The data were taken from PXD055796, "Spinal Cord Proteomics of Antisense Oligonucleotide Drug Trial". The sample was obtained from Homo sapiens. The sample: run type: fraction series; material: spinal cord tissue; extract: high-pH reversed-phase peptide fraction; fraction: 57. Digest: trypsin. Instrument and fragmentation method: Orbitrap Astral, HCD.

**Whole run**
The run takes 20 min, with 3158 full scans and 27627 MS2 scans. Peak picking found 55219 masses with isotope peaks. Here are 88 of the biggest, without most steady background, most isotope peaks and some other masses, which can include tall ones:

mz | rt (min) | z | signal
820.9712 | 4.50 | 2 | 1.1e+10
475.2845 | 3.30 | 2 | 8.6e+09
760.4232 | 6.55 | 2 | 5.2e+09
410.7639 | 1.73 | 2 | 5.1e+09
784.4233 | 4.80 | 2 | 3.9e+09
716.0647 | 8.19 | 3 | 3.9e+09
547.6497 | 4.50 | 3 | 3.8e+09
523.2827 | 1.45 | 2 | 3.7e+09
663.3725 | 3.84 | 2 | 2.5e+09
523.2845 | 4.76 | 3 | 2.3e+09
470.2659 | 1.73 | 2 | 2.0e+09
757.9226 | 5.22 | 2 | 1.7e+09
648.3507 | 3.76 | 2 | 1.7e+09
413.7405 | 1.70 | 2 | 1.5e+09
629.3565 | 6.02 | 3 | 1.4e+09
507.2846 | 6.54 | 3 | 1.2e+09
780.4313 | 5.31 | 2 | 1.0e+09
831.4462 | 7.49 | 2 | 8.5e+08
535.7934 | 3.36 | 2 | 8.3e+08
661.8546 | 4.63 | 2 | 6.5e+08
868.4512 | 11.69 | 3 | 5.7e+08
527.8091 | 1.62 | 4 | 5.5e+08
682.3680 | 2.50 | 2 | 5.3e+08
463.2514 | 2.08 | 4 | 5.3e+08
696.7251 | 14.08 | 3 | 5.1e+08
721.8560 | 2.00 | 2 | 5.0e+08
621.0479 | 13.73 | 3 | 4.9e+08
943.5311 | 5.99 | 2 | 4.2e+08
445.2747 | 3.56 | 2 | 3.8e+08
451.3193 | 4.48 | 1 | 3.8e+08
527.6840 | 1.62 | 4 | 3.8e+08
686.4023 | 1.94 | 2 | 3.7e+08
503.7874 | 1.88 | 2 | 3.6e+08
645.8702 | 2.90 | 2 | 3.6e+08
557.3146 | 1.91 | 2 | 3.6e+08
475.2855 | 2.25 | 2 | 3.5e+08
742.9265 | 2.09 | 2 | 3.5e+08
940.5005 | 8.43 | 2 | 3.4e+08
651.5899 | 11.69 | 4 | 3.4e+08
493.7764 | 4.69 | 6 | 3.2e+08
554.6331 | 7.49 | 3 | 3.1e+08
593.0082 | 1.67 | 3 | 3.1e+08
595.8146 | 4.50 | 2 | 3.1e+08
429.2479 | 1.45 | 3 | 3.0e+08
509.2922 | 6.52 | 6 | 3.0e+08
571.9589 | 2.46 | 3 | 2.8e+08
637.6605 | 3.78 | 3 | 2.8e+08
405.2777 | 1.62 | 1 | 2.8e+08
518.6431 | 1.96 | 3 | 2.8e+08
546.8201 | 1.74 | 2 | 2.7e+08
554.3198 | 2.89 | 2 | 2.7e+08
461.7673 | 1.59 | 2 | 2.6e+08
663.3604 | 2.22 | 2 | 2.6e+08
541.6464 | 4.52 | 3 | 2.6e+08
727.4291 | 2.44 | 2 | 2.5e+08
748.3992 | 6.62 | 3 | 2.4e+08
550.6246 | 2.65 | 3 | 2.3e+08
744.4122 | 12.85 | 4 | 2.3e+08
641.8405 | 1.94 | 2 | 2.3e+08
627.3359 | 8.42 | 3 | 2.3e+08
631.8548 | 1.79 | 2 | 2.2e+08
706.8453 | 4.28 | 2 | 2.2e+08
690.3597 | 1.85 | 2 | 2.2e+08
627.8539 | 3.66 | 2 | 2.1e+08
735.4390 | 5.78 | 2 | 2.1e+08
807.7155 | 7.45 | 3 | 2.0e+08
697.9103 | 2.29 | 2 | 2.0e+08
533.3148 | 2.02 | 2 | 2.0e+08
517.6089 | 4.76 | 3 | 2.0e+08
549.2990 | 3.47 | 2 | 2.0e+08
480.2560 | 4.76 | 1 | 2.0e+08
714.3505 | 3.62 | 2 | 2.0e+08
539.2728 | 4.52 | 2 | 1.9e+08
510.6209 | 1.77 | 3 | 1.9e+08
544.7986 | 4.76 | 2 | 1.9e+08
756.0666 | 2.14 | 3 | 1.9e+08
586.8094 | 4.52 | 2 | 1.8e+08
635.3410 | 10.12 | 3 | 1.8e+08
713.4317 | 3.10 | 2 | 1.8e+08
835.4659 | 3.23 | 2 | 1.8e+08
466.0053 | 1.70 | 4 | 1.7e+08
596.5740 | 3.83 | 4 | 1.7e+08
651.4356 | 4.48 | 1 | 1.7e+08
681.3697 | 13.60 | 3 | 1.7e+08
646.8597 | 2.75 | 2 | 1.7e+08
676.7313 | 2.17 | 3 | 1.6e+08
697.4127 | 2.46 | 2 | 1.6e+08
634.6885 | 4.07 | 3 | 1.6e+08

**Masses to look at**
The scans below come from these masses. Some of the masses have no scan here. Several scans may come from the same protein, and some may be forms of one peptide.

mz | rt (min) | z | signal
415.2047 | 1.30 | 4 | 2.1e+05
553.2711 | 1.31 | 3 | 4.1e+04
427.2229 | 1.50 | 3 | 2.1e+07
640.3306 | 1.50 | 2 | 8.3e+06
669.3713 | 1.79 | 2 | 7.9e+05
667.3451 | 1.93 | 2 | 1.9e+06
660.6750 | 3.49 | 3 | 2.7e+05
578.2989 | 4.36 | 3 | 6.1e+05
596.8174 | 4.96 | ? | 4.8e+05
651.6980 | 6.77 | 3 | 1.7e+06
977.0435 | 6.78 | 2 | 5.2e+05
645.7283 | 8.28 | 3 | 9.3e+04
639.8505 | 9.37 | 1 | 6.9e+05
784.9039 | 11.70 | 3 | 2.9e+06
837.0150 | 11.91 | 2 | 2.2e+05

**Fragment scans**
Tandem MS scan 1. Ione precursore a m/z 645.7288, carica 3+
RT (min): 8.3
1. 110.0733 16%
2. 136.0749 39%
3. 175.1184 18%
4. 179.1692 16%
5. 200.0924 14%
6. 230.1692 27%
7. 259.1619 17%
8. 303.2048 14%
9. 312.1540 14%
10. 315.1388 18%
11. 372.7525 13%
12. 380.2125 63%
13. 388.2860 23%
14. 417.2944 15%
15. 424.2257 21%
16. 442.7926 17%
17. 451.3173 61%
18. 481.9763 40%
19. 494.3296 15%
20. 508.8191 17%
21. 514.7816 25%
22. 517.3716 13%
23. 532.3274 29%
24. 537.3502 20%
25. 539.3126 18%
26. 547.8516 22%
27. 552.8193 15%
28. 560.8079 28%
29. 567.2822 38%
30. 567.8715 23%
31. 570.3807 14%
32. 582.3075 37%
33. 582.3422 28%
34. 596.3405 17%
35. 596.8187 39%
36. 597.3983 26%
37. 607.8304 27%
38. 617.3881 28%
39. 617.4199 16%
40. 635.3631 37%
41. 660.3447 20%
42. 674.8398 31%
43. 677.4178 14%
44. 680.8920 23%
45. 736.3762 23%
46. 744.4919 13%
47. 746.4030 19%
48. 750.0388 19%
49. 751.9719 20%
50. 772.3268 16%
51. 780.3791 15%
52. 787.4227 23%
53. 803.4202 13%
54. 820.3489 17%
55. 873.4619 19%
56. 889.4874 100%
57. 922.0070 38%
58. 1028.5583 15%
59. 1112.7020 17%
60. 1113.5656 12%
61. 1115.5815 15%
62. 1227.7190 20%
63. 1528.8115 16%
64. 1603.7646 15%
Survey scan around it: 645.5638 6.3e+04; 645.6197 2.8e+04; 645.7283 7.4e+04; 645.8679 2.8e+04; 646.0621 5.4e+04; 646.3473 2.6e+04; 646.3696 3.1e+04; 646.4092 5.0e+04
Best candidate: (+304.21)-K(+304.21)FC(+57.02)FPPVK(+304.21) (confidence 85%)
Peak assignments:
451.3173: y1
744.4919: y4
372.7525: y4^2
442.7926: b2^2
596.3405: b4^2

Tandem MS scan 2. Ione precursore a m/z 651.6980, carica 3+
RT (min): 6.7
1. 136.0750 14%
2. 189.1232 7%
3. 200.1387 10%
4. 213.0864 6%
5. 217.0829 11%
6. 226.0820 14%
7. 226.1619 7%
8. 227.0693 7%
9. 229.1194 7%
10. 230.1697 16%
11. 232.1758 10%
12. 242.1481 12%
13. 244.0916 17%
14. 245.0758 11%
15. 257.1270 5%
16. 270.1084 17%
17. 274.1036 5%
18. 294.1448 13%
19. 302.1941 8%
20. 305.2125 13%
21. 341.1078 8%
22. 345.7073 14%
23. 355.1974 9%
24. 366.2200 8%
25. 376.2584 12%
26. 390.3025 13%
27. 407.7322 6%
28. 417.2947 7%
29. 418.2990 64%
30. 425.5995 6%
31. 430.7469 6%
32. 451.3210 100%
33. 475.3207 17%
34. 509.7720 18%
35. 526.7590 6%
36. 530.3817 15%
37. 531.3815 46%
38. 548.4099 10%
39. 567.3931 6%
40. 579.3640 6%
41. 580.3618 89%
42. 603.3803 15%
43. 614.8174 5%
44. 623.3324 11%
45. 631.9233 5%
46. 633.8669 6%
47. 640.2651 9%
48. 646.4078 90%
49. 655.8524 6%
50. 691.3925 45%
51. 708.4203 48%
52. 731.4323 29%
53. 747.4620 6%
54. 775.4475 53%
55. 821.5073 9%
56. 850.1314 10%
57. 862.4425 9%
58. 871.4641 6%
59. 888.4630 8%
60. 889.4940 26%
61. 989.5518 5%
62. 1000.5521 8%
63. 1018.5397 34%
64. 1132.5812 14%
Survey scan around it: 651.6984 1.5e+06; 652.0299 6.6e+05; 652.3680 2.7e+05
Best candidate: (+304.21)-LLDENENLQEK(+304.21) (confidence 99%)
Peak assignments:
451.3210: y1
226.1619: y1^2
580.3618: y2
708.4203: y3
821.5073: y4
418.2990: b1
531.3815: b2
646.4078: b3
775.4475: b4
889.4940: b5
1018.5397: b6
1132.5812: b7
691.3925: y3-NH3
345.7073: y3-H2O^2
390.3025: a1
217.0829: int DE-CO
226.0820: int EN-H2O
229.1194: int LD
242.1481: int LQ
244.0916: int EN
245.0758: int DE
305.2125: whole tag

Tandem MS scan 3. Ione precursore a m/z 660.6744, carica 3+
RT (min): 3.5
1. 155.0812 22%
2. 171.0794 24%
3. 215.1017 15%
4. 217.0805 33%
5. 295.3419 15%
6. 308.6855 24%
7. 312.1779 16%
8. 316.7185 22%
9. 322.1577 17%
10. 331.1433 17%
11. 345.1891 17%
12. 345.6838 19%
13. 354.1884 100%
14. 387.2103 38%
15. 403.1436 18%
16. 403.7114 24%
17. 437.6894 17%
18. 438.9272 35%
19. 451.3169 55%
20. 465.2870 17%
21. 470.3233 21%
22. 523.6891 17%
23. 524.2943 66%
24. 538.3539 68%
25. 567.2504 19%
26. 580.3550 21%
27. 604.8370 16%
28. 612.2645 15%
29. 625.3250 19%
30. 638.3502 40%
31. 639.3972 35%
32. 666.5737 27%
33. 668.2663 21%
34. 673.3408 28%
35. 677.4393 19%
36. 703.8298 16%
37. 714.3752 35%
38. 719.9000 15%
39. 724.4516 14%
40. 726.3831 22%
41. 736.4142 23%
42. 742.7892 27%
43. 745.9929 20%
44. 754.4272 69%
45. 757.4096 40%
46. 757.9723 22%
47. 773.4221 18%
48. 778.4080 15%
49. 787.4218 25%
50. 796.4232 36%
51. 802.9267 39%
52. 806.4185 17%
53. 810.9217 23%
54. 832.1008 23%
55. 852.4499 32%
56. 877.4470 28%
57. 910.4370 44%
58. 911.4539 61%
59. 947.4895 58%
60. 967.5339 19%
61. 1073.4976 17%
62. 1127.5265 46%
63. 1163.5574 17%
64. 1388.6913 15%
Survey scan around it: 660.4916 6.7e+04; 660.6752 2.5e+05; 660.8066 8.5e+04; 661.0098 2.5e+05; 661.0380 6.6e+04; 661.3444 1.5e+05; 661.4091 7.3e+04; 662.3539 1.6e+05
Best candidate: (+304.21)-MTTSADTDVDTSK(+304.21) (confidence 99%)
Peak assignments:
451.3169: y1
538.3539: y2
639.3972: y3
754.4272: y4
638.3502: b3
796.4232: b5
911.4539: b6
1127.5265: b8
736.4142: y4-H2O
778.4080: b5-H2O
403.1436: int ADTD

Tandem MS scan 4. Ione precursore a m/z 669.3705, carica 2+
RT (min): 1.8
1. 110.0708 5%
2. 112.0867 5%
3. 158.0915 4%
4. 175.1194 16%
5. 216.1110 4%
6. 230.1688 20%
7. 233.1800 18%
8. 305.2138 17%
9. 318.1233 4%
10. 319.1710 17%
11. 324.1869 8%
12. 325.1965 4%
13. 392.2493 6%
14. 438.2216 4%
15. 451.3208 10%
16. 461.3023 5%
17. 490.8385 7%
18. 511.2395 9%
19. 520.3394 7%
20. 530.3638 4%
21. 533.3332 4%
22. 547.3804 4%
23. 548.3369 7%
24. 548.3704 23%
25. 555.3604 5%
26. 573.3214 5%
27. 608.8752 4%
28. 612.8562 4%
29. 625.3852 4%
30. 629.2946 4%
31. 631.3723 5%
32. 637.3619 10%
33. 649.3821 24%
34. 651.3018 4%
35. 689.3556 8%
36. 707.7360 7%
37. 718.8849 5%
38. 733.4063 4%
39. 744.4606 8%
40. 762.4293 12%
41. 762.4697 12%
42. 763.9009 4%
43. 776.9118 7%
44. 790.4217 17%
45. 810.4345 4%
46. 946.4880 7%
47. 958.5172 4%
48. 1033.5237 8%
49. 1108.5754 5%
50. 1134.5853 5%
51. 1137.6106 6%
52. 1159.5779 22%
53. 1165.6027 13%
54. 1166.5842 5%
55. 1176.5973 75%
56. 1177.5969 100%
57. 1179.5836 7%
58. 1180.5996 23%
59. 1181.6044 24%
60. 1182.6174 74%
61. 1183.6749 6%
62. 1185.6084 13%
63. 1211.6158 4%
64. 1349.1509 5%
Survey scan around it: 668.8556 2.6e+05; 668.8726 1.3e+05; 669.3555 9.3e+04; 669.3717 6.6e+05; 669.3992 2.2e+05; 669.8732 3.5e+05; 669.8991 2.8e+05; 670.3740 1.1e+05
Best candidate: (+304.21)-SGVTIQESGR (confidence 99%)
Peak assignments:
175.1194: y1
319.1710: y3
689.3556: y6
946.4880: y9
392.2493: b1
548.3369: b3
649.3821: b4
762.4697: b5
158.0915: y1-NH3
631.3723: b4-H2O
744.4606: b5-H2O
520.3394: a3
112.0867: immonium R-NH3
305.2138: whole tag

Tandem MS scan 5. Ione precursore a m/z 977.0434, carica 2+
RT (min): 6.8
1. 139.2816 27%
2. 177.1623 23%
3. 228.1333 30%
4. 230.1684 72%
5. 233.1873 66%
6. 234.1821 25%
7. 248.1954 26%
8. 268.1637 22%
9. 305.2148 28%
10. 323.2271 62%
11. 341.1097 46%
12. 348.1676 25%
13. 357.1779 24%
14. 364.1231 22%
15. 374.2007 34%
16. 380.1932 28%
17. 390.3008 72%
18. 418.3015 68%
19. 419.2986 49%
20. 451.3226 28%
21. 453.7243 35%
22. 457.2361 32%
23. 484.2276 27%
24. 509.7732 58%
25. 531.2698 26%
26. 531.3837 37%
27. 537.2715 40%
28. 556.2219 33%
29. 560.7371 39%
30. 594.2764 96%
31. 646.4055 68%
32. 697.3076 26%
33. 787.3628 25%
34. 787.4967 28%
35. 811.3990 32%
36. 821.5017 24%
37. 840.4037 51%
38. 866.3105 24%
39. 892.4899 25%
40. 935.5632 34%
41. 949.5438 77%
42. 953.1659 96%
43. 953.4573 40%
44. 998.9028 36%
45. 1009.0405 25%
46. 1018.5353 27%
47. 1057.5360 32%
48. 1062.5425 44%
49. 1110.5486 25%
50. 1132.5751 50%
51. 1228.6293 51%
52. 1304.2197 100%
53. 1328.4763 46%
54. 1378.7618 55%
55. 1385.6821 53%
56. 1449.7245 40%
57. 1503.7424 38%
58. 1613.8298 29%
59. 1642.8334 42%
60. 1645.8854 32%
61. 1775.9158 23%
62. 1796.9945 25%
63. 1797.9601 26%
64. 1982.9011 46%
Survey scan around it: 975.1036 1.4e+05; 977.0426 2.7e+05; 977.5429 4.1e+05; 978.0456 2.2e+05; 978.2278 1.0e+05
The same neutral mass as scan 2, at another charge and at about the same time. The peaks in common include that scan's b1, b2, b3, b6, b7, y1 and y4.
Best candidate: (+304.21)-LLDENENLQEK(+304.21) (confidence 99%)
Peak assignments:
451.3226: y1
821.5017: y4
935.5632: y5
418.3015: b1
531.3837: b2
646.4055: b3
1018.5353: b6
1132.5751: b7
1228.6293: b8-NH3
390.3008: a1
305.2148: whole tag

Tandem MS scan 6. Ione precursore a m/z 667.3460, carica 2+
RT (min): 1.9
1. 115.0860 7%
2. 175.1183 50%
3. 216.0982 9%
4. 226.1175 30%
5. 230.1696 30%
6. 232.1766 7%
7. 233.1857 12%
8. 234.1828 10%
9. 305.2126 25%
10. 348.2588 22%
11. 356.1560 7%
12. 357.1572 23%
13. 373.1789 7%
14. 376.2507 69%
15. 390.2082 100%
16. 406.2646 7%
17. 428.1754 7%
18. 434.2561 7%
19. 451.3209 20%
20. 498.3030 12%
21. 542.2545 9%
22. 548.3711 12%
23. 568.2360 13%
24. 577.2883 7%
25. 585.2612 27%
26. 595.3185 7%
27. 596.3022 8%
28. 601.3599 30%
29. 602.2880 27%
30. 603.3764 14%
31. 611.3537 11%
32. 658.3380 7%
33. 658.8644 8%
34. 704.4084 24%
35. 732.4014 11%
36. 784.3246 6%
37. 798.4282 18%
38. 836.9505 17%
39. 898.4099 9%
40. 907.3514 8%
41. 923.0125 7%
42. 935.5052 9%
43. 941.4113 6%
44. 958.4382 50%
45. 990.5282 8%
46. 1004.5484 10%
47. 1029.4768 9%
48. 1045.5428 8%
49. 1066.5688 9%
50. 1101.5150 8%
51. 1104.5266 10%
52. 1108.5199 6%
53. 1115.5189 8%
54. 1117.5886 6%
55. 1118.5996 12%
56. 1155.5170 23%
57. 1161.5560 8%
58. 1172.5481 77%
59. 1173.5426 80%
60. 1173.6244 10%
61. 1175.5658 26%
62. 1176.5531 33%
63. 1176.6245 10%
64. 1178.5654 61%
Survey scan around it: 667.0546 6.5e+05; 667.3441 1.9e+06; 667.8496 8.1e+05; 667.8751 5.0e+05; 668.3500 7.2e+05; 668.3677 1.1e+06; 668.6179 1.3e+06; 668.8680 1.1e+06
Best candidate: (+304.21)-APQMPDSQR (confidence 98%)
Peak assignments:
175.1183: y1
390.2082: y3
602.2880: y5
958.4382: y8
376.2507: b1
601.3599: b3
732.4014: b4
373.1789: y3-NH3
585.2612: y5-NH3
941.4113: y8-NH3
348.2588: a1
704.4084: a4
658.3380: precursor-H2O^2
357.1572: int PQM
428.1754: int PDSQ
305.2126: whole tag

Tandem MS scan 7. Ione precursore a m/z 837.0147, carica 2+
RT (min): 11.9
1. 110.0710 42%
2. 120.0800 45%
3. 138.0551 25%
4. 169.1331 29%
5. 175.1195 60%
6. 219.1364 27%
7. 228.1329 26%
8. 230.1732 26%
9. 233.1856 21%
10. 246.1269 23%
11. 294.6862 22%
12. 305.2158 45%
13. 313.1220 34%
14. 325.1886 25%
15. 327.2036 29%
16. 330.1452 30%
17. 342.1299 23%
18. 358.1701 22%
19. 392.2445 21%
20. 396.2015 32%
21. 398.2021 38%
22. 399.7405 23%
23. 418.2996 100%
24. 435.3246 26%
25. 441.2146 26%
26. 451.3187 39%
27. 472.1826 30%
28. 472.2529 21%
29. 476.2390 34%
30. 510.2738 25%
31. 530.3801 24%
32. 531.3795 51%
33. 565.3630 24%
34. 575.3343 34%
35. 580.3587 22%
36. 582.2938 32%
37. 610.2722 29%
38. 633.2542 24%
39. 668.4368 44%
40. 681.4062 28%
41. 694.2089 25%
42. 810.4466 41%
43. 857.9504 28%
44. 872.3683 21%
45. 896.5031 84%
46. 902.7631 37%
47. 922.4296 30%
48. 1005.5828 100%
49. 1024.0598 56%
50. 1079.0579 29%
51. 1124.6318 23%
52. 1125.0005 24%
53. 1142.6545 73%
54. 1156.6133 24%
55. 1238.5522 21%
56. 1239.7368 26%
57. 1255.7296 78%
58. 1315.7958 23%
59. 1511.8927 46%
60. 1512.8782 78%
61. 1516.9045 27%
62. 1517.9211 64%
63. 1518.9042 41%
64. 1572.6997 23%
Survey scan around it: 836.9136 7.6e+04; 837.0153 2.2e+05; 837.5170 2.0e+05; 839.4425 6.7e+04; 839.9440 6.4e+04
Best candidate: (+304.21)-LIHPVQFVFLR (confidence 98%)
Peak assignments:
175.1195: y1
681.4062: y5
1005.5828: y8
1142.6545: y9
1255.7296: y10
418.2996: b1
531.3795: b2
668.4368: b3
325.1886: int PVQ
472.2529: int PVQF
110.0710: immonium H
120.0800: immonium F
305.2158: whole tag

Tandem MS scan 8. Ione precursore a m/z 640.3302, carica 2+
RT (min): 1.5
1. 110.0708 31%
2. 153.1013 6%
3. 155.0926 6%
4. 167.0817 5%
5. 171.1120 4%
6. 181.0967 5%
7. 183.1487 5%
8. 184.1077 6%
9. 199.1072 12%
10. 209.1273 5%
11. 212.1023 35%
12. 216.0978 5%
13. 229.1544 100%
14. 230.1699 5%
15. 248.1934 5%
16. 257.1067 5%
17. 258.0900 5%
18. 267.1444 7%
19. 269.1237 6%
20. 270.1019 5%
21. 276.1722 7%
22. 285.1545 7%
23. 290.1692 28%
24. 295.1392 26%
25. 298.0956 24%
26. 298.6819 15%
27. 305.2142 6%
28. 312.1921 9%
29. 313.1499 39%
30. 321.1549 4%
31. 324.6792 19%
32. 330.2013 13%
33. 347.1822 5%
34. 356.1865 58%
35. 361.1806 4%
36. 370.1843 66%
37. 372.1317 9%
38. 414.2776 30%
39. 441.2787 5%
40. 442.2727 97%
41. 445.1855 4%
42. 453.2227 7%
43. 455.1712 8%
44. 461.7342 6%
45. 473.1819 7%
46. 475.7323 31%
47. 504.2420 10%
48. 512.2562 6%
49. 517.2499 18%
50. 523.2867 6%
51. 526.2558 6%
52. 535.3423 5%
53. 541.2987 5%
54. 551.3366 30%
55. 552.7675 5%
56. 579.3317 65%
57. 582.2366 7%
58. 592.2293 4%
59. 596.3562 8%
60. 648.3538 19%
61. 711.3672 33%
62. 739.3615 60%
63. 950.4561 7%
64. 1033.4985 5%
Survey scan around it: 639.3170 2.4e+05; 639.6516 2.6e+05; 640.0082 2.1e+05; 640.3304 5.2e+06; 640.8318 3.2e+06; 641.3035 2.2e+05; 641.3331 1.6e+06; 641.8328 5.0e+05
Best candidate: (+304.21)-HHC(+57.02)PNTPI (confidence 95%)
Peak assignments:
229.1544: y2
330.2013: y3
541.2987: y5
442.2727: b1
579.3317: b2
739.3615: b3
950.4561: b5
475.7323: b5^2
526.2558: b6^2
312.1921: y3-H2O
523.2867: y5-H2O
1033.4985: b6-H2O
517.2499: b6-H2O^2
414.2776: a1
551.3366: a2
711.3672: a3
171.1120: int TP-CO
181.0967: int TP-H2O
184.1077: int PN-CO
199.1072: int TP
212.1023: int PN
216.0978: int NT
258.0900: int C(+57.02)P
270.1019: int HC(+57.02)-CO
295.1392: int PNT-H2O
298.0956: int HC(+57.02)
313.1499: int PNT
372.1317: int C(+57.02)PN
473.1819: int C(+57.02)PNT
110.0708: immonium H
305.2142: whole tag

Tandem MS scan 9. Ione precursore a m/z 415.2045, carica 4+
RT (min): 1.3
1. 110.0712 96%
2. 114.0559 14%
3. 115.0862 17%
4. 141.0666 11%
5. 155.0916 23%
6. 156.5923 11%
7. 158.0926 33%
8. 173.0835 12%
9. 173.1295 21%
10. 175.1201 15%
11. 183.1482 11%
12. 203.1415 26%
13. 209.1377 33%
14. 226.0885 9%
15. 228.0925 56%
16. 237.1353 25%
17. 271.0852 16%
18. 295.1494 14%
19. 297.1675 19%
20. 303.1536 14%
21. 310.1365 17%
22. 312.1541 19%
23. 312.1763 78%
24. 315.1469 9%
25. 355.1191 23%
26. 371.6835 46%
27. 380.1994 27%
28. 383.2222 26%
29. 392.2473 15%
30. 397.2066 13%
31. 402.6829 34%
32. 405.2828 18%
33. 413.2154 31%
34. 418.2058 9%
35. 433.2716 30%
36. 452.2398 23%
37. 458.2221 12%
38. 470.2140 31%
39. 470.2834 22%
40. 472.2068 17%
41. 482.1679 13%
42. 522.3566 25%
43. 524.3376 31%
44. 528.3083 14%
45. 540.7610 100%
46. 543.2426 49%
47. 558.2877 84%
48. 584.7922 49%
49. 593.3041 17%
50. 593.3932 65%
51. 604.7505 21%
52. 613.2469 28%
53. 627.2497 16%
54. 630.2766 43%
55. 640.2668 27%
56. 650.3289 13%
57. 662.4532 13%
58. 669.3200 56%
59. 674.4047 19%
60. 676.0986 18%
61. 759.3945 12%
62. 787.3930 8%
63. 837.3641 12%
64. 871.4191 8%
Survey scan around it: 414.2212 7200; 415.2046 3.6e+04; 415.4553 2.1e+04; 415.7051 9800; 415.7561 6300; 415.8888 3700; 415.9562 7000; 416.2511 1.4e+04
Best candidate: (+304.21)-QC(+57.02)GHQISAC(+57.02)HR (confidence 99%)
Peak assignments:
175.1201: y1
312.1763: y2
156.5923: y2^2
472.2068: y3
543.2426: y4
630.2766: y5
871.4191: y7
433.2716: b1
593.3041: b2
650.3289: b3
787.3930: b4
458.2221: b5^2
558.2877: b7^2
158.0926: y1-NH3
295.1494: y2-NH3
228.0925: y3-NH3^2
613.2469: y5-NH3
604.7505: y10-NH3^2
584.7922: b8-H2O^2
405.2828: a1
355.1191: int C(+57.02)GH
110.0712: immonium H

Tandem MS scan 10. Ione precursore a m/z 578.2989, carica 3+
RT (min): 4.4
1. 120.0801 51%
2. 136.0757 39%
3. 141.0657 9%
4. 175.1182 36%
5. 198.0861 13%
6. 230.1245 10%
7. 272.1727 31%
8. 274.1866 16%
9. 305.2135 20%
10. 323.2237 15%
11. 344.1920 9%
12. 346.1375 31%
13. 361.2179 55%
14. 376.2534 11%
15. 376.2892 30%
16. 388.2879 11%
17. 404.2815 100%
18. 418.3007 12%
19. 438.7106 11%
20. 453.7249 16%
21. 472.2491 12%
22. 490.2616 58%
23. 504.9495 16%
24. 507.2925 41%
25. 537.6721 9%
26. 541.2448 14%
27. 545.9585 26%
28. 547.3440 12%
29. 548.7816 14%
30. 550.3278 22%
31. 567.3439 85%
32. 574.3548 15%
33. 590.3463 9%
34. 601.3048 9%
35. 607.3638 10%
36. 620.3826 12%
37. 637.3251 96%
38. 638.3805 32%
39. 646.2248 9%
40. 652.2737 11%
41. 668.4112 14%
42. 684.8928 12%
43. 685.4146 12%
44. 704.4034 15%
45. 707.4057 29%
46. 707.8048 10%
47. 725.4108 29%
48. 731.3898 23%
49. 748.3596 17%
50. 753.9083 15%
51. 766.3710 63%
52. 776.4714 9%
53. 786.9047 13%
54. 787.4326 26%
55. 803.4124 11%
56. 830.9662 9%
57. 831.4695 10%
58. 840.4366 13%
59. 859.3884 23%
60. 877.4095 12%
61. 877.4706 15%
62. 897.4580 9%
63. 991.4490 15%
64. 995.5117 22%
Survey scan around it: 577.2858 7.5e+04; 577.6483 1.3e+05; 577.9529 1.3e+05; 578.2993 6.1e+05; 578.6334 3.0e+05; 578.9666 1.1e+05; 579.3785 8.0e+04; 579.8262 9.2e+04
Best candidate: (+304.21)-VYASNQEFESVR (confidence 99%)
Peak assignments:
175.1182: y1
274.1866: y2
361.2179: y3
490.2616: y4
637.3251: y5
766.3710: y6
404.2815: b1
567.3439: b2
638.3805: b3
725.4108: b4
344.1920: y3-NH3
472.2491: y4-H2O
748.3596: y6-H2O
877.4095: y7-NH3
438.7106: y7-H2O^2
991.4490: y8-NH3
707.4057: b4-H2O
376.2892: a1
120.0801: immonium F
136.0757: immonium Y
305.2135: whole tag

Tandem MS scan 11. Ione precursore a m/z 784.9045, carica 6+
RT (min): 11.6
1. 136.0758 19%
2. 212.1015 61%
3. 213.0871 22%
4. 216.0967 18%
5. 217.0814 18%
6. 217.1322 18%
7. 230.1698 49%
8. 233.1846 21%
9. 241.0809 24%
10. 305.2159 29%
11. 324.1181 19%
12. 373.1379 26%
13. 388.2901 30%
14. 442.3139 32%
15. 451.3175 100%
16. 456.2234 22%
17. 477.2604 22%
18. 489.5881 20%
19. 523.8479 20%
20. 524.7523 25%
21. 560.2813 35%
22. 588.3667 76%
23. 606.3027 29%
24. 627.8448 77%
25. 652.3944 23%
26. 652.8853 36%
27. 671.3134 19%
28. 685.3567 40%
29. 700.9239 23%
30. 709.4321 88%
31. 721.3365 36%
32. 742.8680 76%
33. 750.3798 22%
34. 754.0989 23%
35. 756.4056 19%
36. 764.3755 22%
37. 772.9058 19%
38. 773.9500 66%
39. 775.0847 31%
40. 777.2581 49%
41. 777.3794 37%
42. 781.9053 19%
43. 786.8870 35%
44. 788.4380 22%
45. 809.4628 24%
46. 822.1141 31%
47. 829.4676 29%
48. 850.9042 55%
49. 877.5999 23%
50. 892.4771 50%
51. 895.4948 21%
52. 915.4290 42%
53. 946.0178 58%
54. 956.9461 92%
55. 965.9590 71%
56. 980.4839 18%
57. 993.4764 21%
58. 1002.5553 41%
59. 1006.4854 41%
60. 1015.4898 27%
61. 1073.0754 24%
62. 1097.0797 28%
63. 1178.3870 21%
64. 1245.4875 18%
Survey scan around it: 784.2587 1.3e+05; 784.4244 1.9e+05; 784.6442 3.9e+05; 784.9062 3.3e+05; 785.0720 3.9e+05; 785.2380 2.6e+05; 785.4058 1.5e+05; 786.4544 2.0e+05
Best candidate: (+304.21)-GDEDTK(+304.21)DDSEETVPNPFSQLTDQELEEYK(+304.21)K(+304.21) with an M+1 precursor (confidence 98%)
Peak assignments:
451.3175: y1
442.3139: y2^2
523.8479: y3^2
588.3667: y4^2
652.8853: y5^2
709.4321: y6^2
773.9500: y7^2
895.4948: y9^2
946.0178: y10^2
1002.5553: y11^2
477.2604: b2
606.3027: b3
721.3365: b4
627.8448: b6^2
685.3567: b7^2
742.8680: b8^2
850.9042: b10^2
915.4290: b11^2
965.9590: b12^2
1015.4898: b13^2
700.9239: y6-NH3^2
829.4676: y8-NH3^2
777.3794: b9-H2O^2
956.9461: b12-H2O^2
1006.4854: b13-H2O^2
781.9053: precursor-NH3^6
212.1015: int PN
216.0967: int SQ
217.0814: int DT
373.1379: int DQE
456.2234: int PNPF
671.3134: int PNPFSQ
136.0758: immonium Y
305.2159: whole tag

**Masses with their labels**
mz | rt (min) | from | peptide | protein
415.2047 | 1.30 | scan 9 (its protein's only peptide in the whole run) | (+304.21)-QC(+57.02)GHQISAC(+57.02)HR | KLKB1 (rests on one peptide)
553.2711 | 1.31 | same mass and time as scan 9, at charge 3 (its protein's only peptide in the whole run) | (+304.21)-QC(+57.02)GHQISAC(+57.02)HR | KLKB1 (rests on one peptide)
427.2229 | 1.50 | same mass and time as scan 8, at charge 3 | (+304.21)-HHC(+57.02)PNTPI | RAC1
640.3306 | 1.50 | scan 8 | (+304.21)-HHC(+57.02)PNTPI | RAC1
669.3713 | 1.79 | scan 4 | (+304.21)-SGVTIQESGR | SYNPO2
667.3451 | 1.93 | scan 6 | (+304.21)-APQMPDSQR | SYNPO2 (or a close relative)
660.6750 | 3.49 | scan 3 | (+304.21)-MTTSADTDVDTSK(+304.21) | ADD2
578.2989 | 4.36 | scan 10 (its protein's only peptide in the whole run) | (+304.21)-VYASNQEFESVR | USP47 (rests on one peptide)
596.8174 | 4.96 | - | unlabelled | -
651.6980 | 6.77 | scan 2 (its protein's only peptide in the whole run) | (+304.21)-LLDENENLQEK(+304.21) | PAG1 (rests on one peptide)
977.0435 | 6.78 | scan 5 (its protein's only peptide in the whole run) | (+304.21)-LLDENENLQEK(+304.21) | PAG1 (rests on one peptide)
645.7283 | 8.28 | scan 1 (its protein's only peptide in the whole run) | (+304.21)-K(+304.21)FC(+57.02)FPPVK(+304.21) | GNE (rests on one peptide)
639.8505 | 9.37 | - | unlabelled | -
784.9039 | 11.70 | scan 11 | (+304.21)-GDEDTK(+304.21)DDSEETVPNPFSQLTDQELEEYK(+304.21)K(+304.21) with an M+1 precursor | ADD2
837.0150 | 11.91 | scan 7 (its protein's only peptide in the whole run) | (+304.21)-LIHPVQFVFLR | ALG11 (rests on one peptide)

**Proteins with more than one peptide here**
- Scans 3 and 11: 2 peptides of Beta-adducin (ADD2, P35612). These scans cover residues 541-570 and 669-681 of its 726 residues.
- Scans 4 and 6: 2 peptides of Isoform 2 of Synaptopodin-2 (SYNPO2, Q9UMS6-2). These scans cover residues 167-175 and 1079-1088 of its 1261 residues. 1 of the peptides could also come from a close relative.